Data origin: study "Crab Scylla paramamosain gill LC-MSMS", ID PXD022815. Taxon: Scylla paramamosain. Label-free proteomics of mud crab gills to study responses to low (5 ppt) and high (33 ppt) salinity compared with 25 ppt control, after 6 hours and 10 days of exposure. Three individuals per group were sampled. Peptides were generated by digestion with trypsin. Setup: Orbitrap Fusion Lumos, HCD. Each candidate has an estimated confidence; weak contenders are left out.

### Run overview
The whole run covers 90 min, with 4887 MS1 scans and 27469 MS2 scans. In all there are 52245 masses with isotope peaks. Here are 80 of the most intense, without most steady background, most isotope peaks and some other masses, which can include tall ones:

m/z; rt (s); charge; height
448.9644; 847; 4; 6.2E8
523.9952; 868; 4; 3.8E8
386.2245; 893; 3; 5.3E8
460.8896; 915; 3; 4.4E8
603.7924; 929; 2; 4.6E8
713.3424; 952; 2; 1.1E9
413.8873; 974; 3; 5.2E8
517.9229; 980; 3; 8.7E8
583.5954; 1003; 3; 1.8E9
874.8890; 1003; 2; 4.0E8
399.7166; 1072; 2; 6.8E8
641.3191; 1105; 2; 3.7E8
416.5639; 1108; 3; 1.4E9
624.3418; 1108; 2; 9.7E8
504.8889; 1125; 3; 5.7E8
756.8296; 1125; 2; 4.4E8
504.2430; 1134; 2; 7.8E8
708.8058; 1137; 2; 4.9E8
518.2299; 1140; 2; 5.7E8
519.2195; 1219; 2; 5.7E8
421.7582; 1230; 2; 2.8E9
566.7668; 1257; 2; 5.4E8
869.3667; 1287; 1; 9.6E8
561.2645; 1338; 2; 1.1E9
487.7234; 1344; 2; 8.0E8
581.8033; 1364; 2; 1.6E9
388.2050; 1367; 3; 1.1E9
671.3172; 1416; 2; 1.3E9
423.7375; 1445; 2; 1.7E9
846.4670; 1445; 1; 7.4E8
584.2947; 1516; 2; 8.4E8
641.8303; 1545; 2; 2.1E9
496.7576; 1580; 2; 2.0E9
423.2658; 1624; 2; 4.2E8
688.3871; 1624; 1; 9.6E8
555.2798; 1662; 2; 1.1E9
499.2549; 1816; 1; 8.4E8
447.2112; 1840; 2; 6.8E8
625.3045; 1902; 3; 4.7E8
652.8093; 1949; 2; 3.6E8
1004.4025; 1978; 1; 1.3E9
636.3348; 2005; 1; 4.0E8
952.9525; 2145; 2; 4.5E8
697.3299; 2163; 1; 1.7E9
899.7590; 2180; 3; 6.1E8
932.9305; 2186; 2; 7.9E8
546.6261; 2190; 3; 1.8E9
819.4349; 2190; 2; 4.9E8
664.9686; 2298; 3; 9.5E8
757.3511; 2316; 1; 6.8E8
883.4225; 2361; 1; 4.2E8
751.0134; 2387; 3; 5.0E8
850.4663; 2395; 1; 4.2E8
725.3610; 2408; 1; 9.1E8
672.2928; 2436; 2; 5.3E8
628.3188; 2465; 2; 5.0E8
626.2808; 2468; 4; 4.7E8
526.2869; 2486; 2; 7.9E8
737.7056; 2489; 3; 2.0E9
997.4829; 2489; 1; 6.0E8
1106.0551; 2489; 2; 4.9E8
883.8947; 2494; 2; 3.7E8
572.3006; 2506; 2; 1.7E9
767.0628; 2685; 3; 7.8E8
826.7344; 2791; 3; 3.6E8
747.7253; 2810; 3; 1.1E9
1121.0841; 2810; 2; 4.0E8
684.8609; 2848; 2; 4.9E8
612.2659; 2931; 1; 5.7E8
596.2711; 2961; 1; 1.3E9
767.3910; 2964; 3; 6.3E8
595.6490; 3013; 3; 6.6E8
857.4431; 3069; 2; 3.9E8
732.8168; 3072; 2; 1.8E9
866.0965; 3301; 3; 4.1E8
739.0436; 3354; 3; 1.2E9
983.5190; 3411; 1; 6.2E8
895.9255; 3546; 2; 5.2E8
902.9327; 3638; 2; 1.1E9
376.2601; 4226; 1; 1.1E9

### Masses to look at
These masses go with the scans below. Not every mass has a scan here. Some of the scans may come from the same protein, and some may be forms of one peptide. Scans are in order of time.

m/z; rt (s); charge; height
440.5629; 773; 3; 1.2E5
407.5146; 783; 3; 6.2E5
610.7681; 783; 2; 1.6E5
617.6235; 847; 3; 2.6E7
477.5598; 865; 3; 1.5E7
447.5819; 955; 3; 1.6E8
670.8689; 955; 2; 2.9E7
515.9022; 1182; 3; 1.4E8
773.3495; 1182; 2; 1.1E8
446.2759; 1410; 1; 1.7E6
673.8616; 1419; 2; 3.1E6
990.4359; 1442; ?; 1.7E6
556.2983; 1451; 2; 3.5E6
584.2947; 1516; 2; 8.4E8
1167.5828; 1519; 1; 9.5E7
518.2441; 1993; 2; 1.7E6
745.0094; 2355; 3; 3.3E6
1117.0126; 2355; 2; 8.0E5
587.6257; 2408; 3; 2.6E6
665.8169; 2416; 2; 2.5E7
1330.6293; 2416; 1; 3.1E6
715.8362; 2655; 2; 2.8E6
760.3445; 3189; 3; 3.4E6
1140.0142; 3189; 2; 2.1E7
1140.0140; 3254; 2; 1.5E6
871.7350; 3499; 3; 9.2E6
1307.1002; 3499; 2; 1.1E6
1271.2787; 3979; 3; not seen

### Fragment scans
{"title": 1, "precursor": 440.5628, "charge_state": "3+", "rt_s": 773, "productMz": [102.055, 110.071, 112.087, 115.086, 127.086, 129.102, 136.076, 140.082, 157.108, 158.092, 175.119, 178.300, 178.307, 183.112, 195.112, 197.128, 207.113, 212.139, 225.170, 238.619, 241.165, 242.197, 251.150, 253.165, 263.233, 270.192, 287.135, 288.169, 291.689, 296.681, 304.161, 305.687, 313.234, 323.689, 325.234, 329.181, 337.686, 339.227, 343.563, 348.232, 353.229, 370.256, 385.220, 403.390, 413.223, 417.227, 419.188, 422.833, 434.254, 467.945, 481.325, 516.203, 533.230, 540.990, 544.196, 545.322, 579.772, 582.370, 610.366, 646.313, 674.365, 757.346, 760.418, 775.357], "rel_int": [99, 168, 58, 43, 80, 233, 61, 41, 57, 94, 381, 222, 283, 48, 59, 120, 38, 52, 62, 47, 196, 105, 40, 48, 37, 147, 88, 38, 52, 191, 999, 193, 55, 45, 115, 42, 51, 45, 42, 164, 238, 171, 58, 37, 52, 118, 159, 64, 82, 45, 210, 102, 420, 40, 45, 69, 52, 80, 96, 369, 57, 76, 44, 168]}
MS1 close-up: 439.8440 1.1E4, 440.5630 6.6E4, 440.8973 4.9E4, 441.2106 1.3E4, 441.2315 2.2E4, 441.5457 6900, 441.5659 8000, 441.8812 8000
First choice: RLM[Oxidation]KELNDER (0.99)
What each peak is: Imm-E at 102.055, Imm-R-NH3 at 112.087, b2-NH3++ at 127.086, y1-H2O at 157.108, y1-NH3 at 158.092, y1 at 175.119, a2 at 242.197, b2-NH3 at 253.165, b2 at 270.192, y2-NH3 at 287.135, y2 at 304.161, b5++ at 337.686, b3-CH4SO at 353.229, b6-H2O++ at 385.220, b3 at 417.227, y3 at 419.188, b4-CH4SO at 481.325, y4-NH3 at 516.203, y4 at 533.230, b4 at 545.322, b5-CH4SO at 610.366, y5 at 646.313, b5 at 674.365, y6-H2O at 757.346, y6 at 775.357

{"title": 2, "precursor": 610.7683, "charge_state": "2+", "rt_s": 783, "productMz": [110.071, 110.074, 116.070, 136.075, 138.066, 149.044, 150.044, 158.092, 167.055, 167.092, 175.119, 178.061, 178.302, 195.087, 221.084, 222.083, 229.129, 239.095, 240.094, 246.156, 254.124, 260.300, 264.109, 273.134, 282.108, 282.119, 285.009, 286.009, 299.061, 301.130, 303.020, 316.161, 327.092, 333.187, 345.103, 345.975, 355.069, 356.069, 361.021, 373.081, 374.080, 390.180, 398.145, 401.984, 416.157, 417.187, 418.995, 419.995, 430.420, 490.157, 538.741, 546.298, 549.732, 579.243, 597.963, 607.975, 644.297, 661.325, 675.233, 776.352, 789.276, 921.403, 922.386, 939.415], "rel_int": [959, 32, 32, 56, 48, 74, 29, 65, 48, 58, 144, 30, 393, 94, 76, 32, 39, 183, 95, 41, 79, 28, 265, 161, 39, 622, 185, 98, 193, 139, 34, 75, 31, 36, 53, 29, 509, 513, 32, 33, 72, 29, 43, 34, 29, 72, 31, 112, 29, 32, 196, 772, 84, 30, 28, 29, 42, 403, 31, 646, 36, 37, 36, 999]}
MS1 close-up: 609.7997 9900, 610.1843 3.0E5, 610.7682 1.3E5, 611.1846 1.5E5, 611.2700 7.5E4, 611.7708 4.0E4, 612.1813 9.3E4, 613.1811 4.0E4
First choice: SGHYDDGGVSAR (0.99)
What each peak is: Imm-H at 110.071, Imm-Y at 136.075, y1-NH3 at 158.092, internal GH-CO at 167.092, y1 at 175.119, internal GH at 195.087, y2-NH3 at 229.129, y2 at 246.156, a3 at 254.124, b3-H2O at 264.109, internal HY-CO at 273.134, b3 at 282.119, internal HY at 301.130, y3-NH3 at 316.161, y3 at 333.187, internal DDGG at 345.103, internal HYD at 416.157, y10++ at 538.741, y6 at 546.298, y7-NH3 at 644.297, y7 at 661.325, b6 at 675.233, y8 at 776.352, b8 at 789.276, y9-H2O at 921.403, y9-NH3 at 922.386, y9 at 939.415

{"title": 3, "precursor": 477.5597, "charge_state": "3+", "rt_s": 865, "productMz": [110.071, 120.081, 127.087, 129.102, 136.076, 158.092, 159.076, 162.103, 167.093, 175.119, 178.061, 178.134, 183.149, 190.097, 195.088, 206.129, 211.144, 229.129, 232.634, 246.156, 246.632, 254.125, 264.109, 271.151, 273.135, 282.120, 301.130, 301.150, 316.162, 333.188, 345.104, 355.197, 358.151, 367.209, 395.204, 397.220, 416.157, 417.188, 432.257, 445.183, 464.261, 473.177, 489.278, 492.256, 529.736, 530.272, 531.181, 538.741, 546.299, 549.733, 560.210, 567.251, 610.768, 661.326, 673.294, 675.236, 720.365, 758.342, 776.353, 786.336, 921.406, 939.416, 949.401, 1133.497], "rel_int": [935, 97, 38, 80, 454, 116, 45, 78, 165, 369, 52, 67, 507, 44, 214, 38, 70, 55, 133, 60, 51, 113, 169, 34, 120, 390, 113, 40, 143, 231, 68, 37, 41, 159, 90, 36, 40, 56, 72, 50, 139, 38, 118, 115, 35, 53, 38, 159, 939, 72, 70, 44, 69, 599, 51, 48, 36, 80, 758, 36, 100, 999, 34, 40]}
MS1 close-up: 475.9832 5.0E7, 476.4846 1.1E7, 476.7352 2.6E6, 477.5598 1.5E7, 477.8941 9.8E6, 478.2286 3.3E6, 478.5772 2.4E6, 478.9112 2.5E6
Against scan 2, the neutral mass is about 210.14 Da heavier. Shared peaks include scan 2's y1, y2, y3, y6, y7, y8, y9 and y10++. Shifted by that mass: that scan's b3 to 492.256 (b5 here).
First choice: PLSGHYDDGGVSAR (0.99)
What each peak is: Imm-H at 110.071, Imm-Y at 136.076, y1-NH3 at 158.092, internal SA at 159.076, internal GH-CO at 167.093, y1 at 175.119, a2 at 183.149, internal GH at 195.088, b2 at 211.144, y2-NH3 at 229.129, y2 at 246.156, b5++ at 246.632, internal SGH-H2O at 264.109, internal HY-CO at 273.135, internal SGH at 282.120, internal HY at 301.130, internal GGVS at 301.150, y3-NH3 at 316.162, y3 at 333.188, internal DDGG at 345.104, b4 at 355.197, internal GHY at 358.151, internal LSGH at 395.204, internal HYD at 416.157, y4 at 432.257, internal SGHY at 445.183, a5 at 464.261, internal GHYD at 473.177, y5 at 489.278, b5 at 492.256, y10-H2O++ at 529.736, internal HYDD at 531.181, y10++ at 538.741, y6 at 546.299, y11++ at 567.251, y12++ at 610.768, y7 at 661.326, y8-H2O at 758.342, y8 at 776.353, y9-H2O at 921.406, y9 at 939.416, y11 at 1133.497

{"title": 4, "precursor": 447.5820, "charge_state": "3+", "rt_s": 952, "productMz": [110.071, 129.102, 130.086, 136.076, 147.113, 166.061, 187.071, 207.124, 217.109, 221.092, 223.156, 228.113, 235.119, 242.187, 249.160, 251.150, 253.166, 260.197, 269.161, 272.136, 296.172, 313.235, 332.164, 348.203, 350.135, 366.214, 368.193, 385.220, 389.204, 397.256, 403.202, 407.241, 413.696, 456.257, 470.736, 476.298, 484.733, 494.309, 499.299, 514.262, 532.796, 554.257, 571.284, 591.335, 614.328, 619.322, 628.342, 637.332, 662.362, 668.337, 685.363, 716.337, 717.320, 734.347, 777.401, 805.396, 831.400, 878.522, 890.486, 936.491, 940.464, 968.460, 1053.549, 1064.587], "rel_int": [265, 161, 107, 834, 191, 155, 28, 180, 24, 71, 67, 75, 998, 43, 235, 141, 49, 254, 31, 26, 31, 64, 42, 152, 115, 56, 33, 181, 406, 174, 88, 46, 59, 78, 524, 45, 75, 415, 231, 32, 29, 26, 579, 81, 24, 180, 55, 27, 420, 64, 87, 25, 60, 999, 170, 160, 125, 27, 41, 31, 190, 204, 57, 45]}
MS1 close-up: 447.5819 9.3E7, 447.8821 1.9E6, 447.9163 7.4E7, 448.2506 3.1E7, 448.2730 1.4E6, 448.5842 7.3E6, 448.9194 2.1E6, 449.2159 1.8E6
First choice: IYGEIRDPHLK (0.99)
What each peak is: Imm-H at 110.071, y1-H2O at 129.102, y1-NH3 at 130.086, Imm-Y at 136.076, y1 at 147.113, y2-H2O at 242.187, a2 at 249.160, y2 at 260.197, internal PHL at 348.203, internal YGE at 350.135, internal IRD at 385.220, y3 at 397.256, internal GEIR at 456.257, y4-H2O at 476.298, y4 at 494.309, internal EIRD at 514.262, y9++ at 532.796, y10++ at 614.328, y7 at 878.522, y9 at 1064.587

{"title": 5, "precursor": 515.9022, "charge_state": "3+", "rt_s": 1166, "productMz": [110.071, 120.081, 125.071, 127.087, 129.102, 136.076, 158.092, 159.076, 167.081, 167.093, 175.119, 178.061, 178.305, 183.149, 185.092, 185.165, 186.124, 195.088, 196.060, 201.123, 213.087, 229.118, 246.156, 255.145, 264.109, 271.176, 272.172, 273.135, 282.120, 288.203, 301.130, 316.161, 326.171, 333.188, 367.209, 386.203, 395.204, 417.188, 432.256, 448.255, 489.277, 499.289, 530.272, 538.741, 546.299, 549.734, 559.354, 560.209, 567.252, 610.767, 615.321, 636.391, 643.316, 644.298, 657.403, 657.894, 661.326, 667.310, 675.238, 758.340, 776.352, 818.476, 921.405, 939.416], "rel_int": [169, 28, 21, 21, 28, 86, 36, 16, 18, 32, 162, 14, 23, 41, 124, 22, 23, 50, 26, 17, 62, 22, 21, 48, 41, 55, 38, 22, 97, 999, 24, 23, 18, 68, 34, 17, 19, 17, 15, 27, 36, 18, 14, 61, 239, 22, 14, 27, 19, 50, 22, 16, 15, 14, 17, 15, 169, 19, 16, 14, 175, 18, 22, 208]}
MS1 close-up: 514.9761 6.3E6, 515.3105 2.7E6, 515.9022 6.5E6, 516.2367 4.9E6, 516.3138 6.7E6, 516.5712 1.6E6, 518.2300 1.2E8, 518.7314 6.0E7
Compared with scan 3, this peptide measures about 115.03 Da heavier. Recurring here: scan 3's y5, y6, y7, y8, y9, y10++, y11++ and y12++. Moved by the same mass: that scan's b2 to 326.171 (b3 here).
First choice: DPLSGHYDDGGVSAR (0.99)
What each peak is: Imm-H at 110.071, Imm-Y at 136.076, y1-NH3 at 158.092, internal SA at 159.076, internal GH-CO at 167.093, y1 at 175.119, a2 at 185.092, internal GH at 195.088, internal LS at 201.123, b2 at 213.087, y2 at 246.156, internal SGH-H2O at 264.109, internal HY-CO at 273.135, internal SGH at 282.120, internal HY at 301.130, y3-NH3 at 316.161, b3 at 326.171, y3 at 333.188, internal LSGH at 395.204, y4 at 432.256, y5 at 489.277, y10++ at 538.741, y6 at 546.299, y11++ at 567.252, y12++ at 610.767, y7-H2O at 643.316, y7-NH3 at 644.298, y7 at 661.326, y13++ at 667.310, y8-H2O at 758.340, y8 at 776.352, y9-H2O at 921.405, y9 at 939.416

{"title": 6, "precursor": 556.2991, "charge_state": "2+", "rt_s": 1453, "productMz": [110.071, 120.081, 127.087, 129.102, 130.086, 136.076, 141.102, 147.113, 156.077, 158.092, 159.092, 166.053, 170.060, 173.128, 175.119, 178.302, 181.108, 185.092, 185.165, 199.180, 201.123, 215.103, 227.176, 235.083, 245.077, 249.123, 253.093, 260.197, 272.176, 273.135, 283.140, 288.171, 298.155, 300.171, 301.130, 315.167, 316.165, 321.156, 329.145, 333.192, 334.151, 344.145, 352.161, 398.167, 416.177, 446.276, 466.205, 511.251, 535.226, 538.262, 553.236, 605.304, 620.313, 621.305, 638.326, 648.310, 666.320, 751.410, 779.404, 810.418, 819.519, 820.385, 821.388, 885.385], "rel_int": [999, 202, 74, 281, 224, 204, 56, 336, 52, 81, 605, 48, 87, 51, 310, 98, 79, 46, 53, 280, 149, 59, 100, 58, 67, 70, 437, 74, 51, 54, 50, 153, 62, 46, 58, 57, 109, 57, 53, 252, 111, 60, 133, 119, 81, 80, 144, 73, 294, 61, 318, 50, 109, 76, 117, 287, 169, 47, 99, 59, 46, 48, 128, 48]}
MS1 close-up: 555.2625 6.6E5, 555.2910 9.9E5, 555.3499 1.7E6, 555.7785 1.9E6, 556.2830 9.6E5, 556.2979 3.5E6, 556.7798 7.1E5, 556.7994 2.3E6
First choice: HDVNSILWK (0.99)
What each peak is: Imm-H at 110.071, y1-H2O at 129.102, y1-NH3 at 130.086, y1 at 147.113, Imm-W at 159.092, internal SI-CO at 173.128, internal IL-CO at 199.180, internal SI at 201.123, internal DV at 215.103, internal IL at 227.176, b2-H2O at 235.083, b2 at 253.093, internal LW-CO at 272.176, internal LW at 300.171, internal NSI at 315.167, y2-NH3 at 316.165, internal DVN at 329.145, y2 at 333.192, b3-H2O at 334.151, b3 at 352.161, internal DVNS at 416.177, y3 at 446.276, b4 at 466.205, b5-H2O at 535.226, b5 at 553.236, a6 at 638.326, b6-H2O at 648.310, b6 at 666.320, a7 at 751.410, b7 at 779.404

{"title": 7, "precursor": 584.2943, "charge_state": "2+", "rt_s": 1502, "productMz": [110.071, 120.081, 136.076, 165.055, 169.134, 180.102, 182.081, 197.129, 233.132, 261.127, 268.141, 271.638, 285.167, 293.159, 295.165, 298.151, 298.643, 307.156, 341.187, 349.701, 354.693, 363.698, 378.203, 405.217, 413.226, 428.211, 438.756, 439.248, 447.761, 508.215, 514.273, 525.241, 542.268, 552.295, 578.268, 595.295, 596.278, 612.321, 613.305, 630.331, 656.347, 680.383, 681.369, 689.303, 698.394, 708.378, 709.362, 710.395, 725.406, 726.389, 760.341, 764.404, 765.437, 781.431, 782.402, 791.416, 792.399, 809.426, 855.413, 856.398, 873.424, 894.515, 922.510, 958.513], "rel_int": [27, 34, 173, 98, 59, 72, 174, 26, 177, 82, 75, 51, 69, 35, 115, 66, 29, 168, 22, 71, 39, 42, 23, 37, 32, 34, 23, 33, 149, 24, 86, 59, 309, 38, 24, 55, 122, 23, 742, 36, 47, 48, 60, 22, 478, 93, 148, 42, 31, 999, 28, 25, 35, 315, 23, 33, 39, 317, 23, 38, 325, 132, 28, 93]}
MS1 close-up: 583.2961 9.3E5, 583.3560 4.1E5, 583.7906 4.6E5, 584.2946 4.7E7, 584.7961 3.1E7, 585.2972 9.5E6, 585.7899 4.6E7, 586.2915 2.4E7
First choice: QRQEALM[Oxidation]LY (0.99)
What each peak is: Imm-Y at 136.076, y1 at 182.081, internal LM[Oxidation]-CO at 233.132, internal LM[Oxidation] at 261.127, b2-NH3 at 268.141, b4++ at 271.638, b2 at 285.167, y2 at 295.165, b5-H2O++ at 298.151, b5-NH3++ at 298.643, b5++ at 307.156, b6-H2O++ at 354.693, b6++ at 363.698, y3-CH4SO at 378.203, b3 at 413.226, b7-H2O++ at 428.211, a4 at 514.273, b4-NH3 at 525.241, b4 at 542.268, prec-CH4SO++ at 552.295, b5-H2O at 595.295, b5-NH3 at 596.278, b5 at 613.305, a6 at 698.394, b6-H2O at 708.378, b6-NH3 at 709.362, b6 at 726.389, b7-CH4SO at 809.426, b7-H2O at 855.413, b7-NH3 at 856.398, b7 at 873.424, b8-CH4SO at 922.510

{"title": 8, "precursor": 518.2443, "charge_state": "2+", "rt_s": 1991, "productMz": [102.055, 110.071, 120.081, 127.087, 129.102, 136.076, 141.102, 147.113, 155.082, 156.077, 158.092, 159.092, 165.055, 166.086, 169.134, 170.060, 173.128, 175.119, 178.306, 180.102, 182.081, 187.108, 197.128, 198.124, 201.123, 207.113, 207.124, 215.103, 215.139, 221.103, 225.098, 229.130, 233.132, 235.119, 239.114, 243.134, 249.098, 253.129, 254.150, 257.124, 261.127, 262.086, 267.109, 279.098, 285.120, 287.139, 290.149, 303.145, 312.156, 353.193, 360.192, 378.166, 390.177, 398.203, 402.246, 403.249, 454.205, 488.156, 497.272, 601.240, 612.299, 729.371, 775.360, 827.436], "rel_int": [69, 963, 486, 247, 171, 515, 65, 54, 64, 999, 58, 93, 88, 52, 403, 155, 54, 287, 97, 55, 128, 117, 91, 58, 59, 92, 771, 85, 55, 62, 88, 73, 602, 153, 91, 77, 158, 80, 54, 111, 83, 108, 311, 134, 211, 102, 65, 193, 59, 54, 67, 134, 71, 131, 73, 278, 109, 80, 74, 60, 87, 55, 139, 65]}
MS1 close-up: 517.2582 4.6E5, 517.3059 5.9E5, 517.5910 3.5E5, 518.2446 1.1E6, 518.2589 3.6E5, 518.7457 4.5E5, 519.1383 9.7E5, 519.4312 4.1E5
First choice: M[Oxidation]LYDVLEH (0.99)
What each peak is: Imm-E at 102.055, Imm-H at 110.071, Imm-Y at 136.076, y1 at 156.077, b2-CH4SO at 197.128, a2 at 233.132, b2 at 261.127, y2-H2O at 267.109, y2 at 285.120, b3-CH4SO at 360.192, internal YDV at 378.166, y3 at 398.203, y4 at 497.272, y5 at 612.299, y6 at 775.360

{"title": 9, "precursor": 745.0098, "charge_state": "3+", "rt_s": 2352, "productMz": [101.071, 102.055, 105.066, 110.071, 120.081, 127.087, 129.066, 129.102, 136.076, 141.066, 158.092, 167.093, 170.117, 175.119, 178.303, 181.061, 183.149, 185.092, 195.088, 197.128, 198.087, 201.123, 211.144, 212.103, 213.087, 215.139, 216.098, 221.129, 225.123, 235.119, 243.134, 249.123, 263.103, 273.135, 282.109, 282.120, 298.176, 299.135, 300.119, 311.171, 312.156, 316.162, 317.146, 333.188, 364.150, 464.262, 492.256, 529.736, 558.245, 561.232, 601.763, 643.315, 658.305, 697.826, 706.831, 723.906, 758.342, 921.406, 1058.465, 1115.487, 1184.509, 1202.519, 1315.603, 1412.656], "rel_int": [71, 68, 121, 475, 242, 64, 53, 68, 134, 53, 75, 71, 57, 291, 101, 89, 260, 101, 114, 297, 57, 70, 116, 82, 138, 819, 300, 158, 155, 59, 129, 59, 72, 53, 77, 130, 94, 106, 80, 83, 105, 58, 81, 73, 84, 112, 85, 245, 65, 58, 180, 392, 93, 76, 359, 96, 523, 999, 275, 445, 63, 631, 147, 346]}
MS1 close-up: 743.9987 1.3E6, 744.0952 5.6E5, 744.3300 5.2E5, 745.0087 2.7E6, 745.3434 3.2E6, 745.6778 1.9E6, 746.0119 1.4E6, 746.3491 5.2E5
First choice: ELSQTFDPLSGHYDD[Dehydrated]GGVSAR (0.85) or other (0.15)
What each peak is: Imm-Q at 101.071, a1 at 102.055, Imm-H at 110.071, Imm-F at 120.081, Imm-Y at 136.076, y1-NH3 at 158.092, internal GH-CO at 167.093, y1 at 175.119, internal PL-CO at 183.149, internal DP-CO at 185.092, internal GH at 195.088, internal SQ-H2O at 198.087, internal LS at 201.123, internal PL at 211.144, internal DP at 213.087, a2 at 215.139, internal SQ at 216.098, internal TF-CO at 221.129, b2-H2O at 225.123, b2 at 243.134, internal TF at 249.123, internal FD at 263.103, internal SGH at 282.120, internal PLS at 298.176, internal SQT-H2O at 299.135, b3-H2O at 312.156, y3-NH3 at 316.162, internal SQT at 317.146, y3 at 333.188, internal TFD at 364.150, internal PLSGH at 492.256, y10++ at 529.736, y11++ at 558.245, y12++ at 601.763, y7 at 643.315, y13++ at 658.305, y14-H2O++ at 697.826, y14++ at 706.831, y8 at 758.342, y9 at 921.406, y10 at 1058.465, y11 at 1115.487, y12-H2O at 1184.509, y12 at 1202.519, y13 at 1315.603, y14 at 1412.656

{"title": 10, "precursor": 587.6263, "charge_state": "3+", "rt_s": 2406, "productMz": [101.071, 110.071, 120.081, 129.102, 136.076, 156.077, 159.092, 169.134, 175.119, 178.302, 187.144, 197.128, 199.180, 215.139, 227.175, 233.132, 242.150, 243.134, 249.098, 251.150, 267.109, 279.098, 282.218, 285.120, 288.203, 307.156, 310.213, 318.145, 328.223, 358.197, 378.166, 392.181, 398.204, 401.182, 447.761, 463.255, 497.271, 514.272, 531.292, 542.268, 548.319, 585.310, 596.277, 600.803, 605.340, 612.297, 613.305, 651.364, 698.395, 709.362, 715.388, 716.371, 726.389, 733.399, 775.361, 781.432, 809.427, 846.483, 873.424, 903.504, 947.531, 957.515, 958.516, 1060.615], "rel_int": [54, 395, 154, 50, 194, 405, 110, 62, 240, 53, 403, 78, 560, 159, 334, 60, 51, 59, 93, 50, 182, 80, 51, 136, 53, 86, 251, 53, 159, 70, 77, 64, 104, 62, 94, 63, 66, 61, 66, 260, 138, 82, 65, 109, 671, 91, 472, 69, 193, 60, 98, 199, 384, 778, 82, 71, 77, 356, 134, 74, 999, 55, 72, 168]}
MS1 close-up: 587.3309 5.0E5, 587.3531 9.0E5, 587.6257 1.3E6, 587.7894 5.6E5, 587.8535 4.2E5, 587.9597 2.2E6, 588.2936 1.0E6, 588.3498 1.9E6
Relative to scan 7, this peptide measures about 593.28 Da heavier. Shared peaks include that scan's b4, b5, b5++, b6 and b7. Shifted by that mass: scan 7's y1 to 775.361 (y6 here).
First choice: QRQEALM[Oxidation]LYDVLEH (0.99)
What each peak is: a1 at 101.071, Imm-H at 110.071, Imm-Y at 136.076, y1 at 156.077, y2-H2O at 267.109, y2 at 285.120, b5++ at 307.156, internal YDV at 378.166, internal LYD at 392.181, y3 at 398.204, y4 at 497.271, a4 at 514.272, b4 at 542.268, a5 at 585.310, b5-NH3 at 596.277, y5 at 612.297, b5 at 613.305, a6 at 698.395, b6-NH3 at 709.362, b6 at 726.389, y6 at 775.361, b7-CH4SO at 809.427, b7 at 873.424

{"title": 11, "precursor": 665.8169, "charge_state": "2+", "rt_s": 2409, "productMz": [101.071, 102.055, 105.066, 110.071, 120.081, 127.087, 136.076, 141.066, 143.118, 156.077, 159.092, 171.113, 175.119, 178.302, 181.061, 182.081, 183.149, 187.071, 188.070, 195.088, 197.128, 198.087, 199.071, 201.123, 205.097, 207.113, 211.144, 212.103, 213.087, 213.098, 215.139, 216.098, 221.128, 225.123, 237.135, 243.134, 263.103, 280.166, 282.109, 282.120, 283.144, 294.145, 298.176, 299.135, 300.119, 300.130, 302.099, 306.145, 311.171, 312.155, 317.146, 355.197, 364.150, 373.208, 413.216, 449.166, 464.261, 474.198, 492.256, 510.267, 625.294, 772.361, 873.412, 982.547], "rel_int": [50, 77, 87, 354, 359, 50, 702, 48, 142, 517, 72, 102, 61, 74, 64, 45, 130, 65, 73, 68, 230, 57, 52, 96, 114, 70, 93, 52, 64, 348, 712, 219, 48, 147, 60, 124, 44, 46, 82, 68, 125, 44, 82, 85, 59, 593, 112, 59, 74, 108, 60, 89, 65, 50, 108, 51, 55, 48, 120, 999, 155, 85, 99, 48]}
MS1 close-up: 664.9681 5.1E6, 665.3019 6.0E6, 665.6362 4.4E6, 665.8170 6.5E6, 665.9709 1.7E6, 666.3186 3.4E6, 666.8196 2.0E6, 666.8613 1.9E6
Compared with scan 9, this peptide measures about 902.39 Da lighter. Shared peaks include that scan's b2. Shifted by that mass: that scan's y10 to 156.077 (y1 here), y11 to 213.098 (y2 here), y12 to 300.130 (y3 here), y13 to 413.216 (y4 here), y14 to 510.267 (y5 here).
First choice: ELSQTFDPLSGH (0.99)
What each peak is: Imm-Q at 101.071, a1 at 102.055, Imm-H at 110.071, Imm-F at 120.081, y1 at 156.077, internal PL-CO at 183.149, y2-H2O at 195.088, internal SQ-H2O at 198.087, internal LS at 201.123, internal PL at 211.144, internal DP at 213.087, y2 at 213.098, a2 at 215.139, internal SQ at 216.098, b2-H2O at 225.123, b2 at 243.134, internal FD at 263.103, internal PLS-H2O at 280.166, y3-H2O at 282.120, internal PLS at 298.176, internal SQT-H2O at 299.135, y3 at 300.130, b3-H2O at 312.155, internal SQT at 317.146, internal PLSG at 355.197, internal TFD at 364.150, y4 at 413.216, y5-H2O at 492.256, y5 at 510.267, y6 at 625.294, y7 at 772.361, y8 at 873.412

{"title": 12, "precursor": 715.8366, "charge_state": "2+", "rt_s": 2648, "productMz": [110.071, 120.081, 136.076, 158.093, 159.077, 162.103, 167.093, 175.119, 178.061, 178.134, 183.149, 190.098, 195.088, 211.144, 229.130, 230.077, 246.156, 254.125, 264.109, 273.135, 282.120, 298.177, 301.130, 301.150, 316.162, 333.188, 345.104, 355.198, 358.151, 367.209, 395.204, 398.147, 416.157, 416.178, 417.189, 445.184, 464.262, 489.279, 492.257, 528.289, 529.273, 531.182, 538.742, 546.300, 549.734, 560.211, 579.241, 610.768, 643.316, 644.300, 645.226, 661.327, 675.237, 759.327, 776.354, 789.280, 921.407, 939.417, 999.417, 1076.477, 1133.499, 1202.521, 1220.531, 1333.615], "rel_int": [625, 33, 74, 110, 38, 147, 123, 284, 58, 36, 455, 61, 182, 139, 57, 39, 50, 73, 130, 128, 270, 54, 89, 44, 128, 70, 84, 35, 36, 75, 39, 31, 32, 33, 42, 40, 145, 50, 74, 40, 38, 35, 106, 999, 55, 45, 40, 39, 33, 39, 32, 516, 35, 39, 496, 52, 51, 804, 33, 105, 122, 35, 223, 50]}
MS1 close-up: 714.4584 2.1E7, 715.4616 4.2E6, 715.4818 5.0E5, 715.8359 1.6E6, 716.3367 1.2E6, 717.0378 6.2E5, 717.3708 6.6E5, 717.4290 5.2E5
The same neutral mass as scan 3, in a different charge state, but 30 min later. Shared peaks include scan 3's y5, y6, y7, y8, y9, y10++, y11 and y12++.
First choice: PLSGHYDDGGVSAR (0.99)
What each peak is: Imm-H at 110.071, Imm-Y at 136.076, y1-NH3 at 158.093, internal SA at 159.077, internal GH-CO at 167.093, y1 at 175.119, a2 at 183.149, internal GH at 195.088, b2 at 211.144, y2-NH3 at 229.130, internal DGG at 230.077, y2 at 246.156, internal SGH-H2O at 264.109, internal HY-CO at 273.135, internal SGH at 282.120, b3 at 298.177, internal HY at 301.130, internal GGVS at 301.150, y3-NH3 at 316.162, y3 at 333.188, internal DDGG at 345.104, b4 at 355.198, internal GHY at 358.151, internal LSGH at 395.204, internal HYD at 416.157, internal SGHY at 445.184, a5 at 464.262, y5 at 489.279, b5 at 492.257, y6-H2O at 528.289, y6-NH3 at 529.273, internal HYDD at 531.182, y10++ at 538.742, y6 at 546.300, y12++ at 610.768, y7-H2O at 643.316, y7-NH3 at 644.300, y7 at 661.327, y8-NH3 at 759.327, y8 at 776.354, y9-H2O at 921.407, y9 at 939.417, b10 at 999.417, y10 at 1076.477, y11 at 1133.499, y12-H2O at 1202.521, y12 at 1220.531, y13 at 1333.615

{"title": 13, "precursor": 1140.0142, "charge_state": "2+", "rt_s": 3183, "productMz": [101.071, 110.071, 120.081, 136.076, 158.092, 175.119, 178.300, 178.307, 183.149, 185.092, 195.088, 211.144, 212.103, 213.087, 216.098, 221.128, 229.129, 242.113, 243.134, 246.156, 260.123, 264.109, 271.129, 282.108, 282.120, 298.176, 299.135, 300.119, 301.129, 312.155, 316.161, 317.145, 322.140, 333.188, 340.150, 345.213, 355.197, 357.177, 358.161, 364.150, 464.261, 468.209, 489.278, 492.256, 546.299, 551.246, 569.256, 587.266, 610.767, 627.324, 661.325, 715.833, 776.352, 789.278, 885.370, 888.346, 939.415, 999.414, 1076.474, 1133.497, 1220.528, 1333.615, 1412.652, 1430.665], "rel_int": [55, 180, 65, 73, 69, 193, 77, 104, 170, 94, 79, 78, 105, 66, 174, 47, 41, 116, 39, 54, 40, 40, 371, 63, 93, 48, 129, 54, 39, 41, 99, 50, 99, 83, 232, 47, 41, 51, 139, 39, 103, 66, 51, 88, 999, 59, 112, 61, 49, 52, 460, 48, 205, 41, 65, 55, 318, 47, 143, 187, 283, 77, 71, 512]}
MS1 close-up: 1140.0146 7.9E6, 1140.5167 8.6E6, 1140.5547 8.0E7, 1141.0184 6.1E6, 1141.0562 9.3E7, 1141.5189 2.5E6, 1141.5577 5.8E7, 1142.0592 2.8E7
Against scan 5, this peptide measures about 733.33 Da heavier. Recurring here: that scan's y2, y3, y5, y6, y7, y8, y9 and y12++.
First choice: [Formyl]-ELSQTFDPLSGHYDDGGVSAR (0.90)
What each peak is: Imm-Q at 101.071, Imm-H at 110.071, Imm-F at 120.081, Imm-Y at 136.076, y1-NH3 at 158.092, y1 at 175.119, internal PL-CO at 183.149, internal DP-CO at 185.092, internal GH at 195.088, internal PL at 211.144, internal DP at 213.087, internal SQ at 216.098, y2-NH3 at 229.129, a2 at 243.134, y2 at 246.156, internal SGH-H2O at 264.109, b2 at 271.129, internal SGH at 282.120, internal PLS at 298.176, internal SQT-H2O at 299.135, internal HY at 301.129, y3-NH3 at 316.161, internal SQT at 317.145, y3 at 333.188, b3-H2O at 340.150, internal PLSG at 355.197, b3 at 358.161, internal TFD at 364.150, b4-H2O at 468.209, y5 at 489.278, internal PLSGH at 492.256, y6 at 546.299, b5-H2O at 569.256, b5 at 587.266, y12++ at 610.767, y7 at 661.325, y14++ at 715.833, y8 at 776.352, y9 at 939.415, y10 at 1076.474, y11 at 1133.497, y12 at 1220.528, y13 at 1333.615, y14-H2O at 1412.652, y14 at 1430.665

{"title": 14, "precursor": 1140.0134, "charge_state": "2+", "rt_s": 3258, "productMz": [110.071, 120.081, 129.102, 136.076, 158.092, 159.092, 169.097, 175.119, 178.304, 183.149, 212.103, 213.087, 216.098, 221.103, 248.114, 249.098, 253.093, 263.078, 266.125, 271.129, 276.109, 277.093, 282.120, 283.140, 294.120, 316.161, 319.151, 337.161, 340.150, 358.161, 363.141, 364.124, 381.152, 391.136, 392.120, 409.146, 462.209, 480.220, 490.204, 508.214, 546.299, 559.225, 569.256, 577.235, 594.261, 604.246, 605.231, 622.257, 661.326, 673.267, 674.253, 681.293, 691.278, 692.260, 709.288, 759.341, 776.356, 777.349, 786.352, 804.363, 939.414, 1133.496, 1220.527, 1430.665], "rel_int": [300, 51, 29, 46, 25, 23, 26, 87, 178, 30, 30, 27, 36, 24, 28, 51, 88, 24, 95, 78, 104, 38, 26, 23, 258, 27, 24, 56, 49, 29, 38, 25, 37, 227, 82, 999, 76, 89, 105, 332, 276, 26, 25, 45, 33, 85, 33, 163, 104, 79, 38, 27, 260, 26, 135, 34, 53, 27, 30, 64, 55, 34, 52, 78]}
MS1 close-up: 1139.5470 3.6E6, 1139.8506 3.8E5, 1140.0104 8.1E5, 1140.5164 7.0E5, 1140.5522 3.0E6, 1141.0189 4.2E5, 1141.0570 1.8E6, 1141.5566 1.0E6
Same precursor as scan 13. Recurring here: that scan's y1, y6, y7, y8, y9, y11, y12 and y14.
First choice: [Formyl]-ELSQTFDPLSGHYDDGGVSAR (0.90)
What each peak is: Imm-H at 110.071, Imm-F at 120.081, Imm-Y at 136.076, y1-NH3 at 158.092, y1 at 175.119, b2 at 271.129, internal SGH at 282.120, y3-NH3 at 316.161, b3-H2O at 340.150, b3 at 358.161, y6 at 546.299, b5-H2O at 569.256, y7 at 661.326, y8 at 776.356, y9 at 939.414, y11 at 1133.496, y12 at 1220.527, y14 at 1430.665

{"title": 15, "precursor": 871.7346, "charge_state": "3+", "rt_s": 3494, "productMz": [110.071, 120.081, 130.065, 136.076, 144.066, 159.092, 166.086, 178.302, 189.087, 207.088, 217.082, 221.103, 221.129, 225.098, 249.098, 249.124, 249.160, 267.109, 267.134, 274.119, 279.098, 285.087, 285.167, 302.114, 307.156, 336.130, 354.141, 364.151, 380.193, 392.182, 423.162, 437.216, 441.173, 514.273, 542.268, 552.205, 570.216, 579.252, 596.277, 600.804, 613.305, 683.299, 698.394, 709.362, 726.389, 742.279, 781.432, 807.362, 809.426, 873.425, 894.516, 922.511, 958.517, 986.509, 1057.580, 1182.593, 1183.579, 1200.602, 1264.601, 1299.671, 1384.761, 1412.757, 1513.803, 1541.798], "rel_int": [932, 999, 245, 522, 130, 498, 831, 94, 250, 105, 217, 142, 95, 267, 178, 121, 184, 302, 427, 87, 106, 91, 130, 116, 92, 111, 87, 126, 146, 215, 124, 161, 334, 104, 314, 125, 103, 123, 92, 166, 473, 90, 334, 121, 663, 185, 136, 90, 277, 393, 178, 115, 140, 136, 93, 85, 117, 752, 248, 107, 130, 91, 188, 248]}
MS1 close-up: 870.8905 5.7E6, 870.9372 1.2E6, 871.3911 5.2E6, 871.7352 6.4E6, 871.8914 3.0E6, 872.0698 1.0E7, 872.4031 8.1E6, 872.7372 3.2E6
Against scan 10, this peptide measures about 852.32 Da heavier. Shared peaks include scan 10's b4, b5, b5++, b6 and b7.
First choice: QRQEALM[Oxidation]LYDVLEHSTDWDTF (0.90)
What each peak is: Imm-H at 110.071, Imm-F at 120.081, Imm-Y at 136.076, Imm-W at 159.092, y1 at 166.086, internal ST at 189.087, internal HS-H2O at 207.088, internal TD at 217.082, internal HS at 225.098, internal EH-H2O at 249.098, y2-H2O at 249.124, internal EH at 267.109, y2 at 267.134, internal DW-CO at 274.119, internal YD at 279.098, b2 at 285.167, internal DW at 302.114, b5++ at 307.156, internal EHS-H2O at 336.130, internal EHS at 354.141, y3-H2O at 364.151, internal LEH at 380.193, internal LYD at 392.182, b7++ at 437.216, internal HSTD at 441.173, a4 at 514.273, b4 at 542.268, b5-NH3 at 596.277, b5 at 613.305, a6 at 698.394, b6-NH3 at 709.362, b6 at 726.389, b7-CH4SO at 809.426, b7 at 873.425, b8-CH4SO at 922.511, a8 at 958.517, b8 at 986.509, b10-CH4SO at 1200.602, b10 at 1264.601, b11-CH4SO at 1299.671, b12-CH4SO at 1412.757, b13-CH4SO at 1541.798

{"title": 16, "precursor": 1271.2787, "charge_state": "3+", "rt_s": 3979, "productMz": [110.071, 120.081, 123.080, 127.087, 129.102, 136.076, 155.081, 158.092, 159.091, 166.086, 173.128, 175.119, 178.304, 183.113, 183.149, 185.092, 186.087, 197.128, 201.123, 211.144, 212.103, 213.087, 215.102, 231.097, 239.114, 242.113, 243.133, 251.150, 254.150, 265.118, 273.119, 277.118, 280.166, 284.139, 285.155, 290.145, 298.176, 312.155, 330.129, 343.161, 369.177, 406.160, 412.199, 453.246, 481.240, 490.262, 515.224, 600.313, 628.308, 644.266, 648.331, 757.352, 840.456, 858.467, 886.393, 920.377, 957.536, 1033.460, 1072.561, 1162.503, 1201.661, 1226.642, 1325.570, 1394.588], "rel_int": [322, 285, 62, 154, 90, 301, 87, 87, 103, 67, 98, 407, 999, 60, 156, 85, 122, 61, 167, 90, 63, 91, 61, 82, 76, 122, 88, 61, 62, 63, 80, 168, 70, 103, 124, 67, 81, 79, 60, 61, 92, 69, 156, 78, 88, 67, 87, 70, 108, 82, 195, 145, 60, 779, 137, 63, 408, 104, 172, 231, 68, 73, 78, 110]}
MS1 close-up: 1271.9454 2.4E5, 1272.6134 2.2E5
First choice: no peptide assigned

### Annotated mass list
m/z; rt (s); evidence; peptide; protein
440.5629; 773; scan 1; RLM[Oxidation]KELNDER; Hemocyanin subunit 1 (A0A0U1ZVT9)
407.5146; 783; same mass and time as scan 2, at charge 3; SGHYDDGGVSAR; Hemocyanin subunit 1 (A0A0U1ZVT9)
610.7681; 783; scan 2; SGHYDDGGVSAR; Hemocyanin subunit 1 (A0A0U1ZVT9)
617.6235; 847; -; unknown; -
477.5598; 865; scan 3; PLSGHYDDGGVSAR; Hemocyanin subunit 1 (A0A0U1ZVT9)
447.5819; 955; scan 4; IYGEIRDPHLK; a variant or close relative of Hemocyanin subunit 1 (A0A0U1ZVT9)
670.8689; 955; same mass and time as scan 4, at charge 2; IYGEIRDPHLK; a variant or close relative of Hemocyanin subunit 1 (A0A0U1ZVT9)
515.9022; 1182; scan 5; DPLSGHYDDGGVSAR; Hemocyanin subunit 1 (A0A0U1ZVT9)
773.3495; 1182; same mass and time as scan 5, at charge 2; DPLSGHYDDGGVSAR; Hemocyanin subunit 1 (A0A0U1ZVT9)
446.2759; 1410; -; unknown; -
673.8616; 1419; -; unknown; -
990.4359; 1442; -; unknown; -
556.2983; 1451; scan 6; HDVNSILWK; Hemocyanin subunit 1 (A0A0U1ZVT9)
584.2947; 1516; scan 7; QRQEALM[Oxidation]LY; Hemocyanin subunit 1 (A0A0U1ZVT9)
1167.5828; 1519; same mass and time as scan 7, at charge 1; QRQEALM[Oxidation]LY; Hemocyanin subunit 1 (A0A0U1ZVT9)
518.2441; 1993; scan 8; M[Oxidation]LYDVLEH; Hemocyanin subunit 1 (A0A0U1ZVT9)
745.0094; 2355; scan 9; ELSQTFDPLSGHYDD[Dehydrated]GGVSAR; Hemocyanin subunit 1 (A0A0U1ZVT9)
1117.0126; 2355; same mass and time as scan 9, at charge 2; ELSQTFDPLSGHYDD[Dehydrated]GGVSAR; Hemocyanin subunit 1 (A0A0U1ZVT9)
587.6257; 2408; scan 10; QRQEALM[Oxidation]LYDVLEH; Hemocyanin subunit 1 (A0A0U1ZVT9)
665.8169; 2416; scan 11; ELSQTFDPLSGH; Hemocyanin subunit 1 (A0A0U1ZVT9)
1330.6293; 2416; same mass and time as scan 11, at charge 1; ELSQTFDPLSGH; Hemocyanin subunit 1 (A0A0U1ZVT9)
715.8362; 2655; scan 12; PLSGHYDDGGVSAR; Hemocyanin subunit 1 (A0A0U1ZVT9)
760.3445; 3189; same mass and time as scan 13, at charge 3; [Formyl]-ELSQTFDPLSGHYDDGGVSAR; Hemocyanin subunit 1 (A0A0U1ZVT9)
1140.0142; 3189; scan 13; [Formyl]-ELSQTFDPLSGHYDDGGVSAR; Hemocyanin subunit 1 (A0A0U1ZVT9)
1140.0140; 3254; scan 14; [Formyl]-ELSQTFDPLSGHYDDGGVSAR; Hemocyanin subunit 1 (A0A0U1ZVT9)
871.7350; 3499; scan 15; QRQEALM[Oxidation]LYDVLEHSTDWDTF; Hemocyanin subunit 1 (A0A0U1ZVT9)
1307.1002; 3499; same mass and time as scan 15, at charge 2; QRQEALM[Oxidation]LYDVLEHSTDWDTF; Hemocyanin subunit 1 (A0A0U1ZVT9)
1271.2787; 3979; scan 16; unknown; -

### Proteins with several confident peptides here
- Scans 1, 2, 3, 4, 5, 6, 7, 8, 9, 10, 11, 12, 13, 14 and 15: 12 peptides of Hemocyanin subunit 1 (A0A0U1ZVT9) or of its close relatives.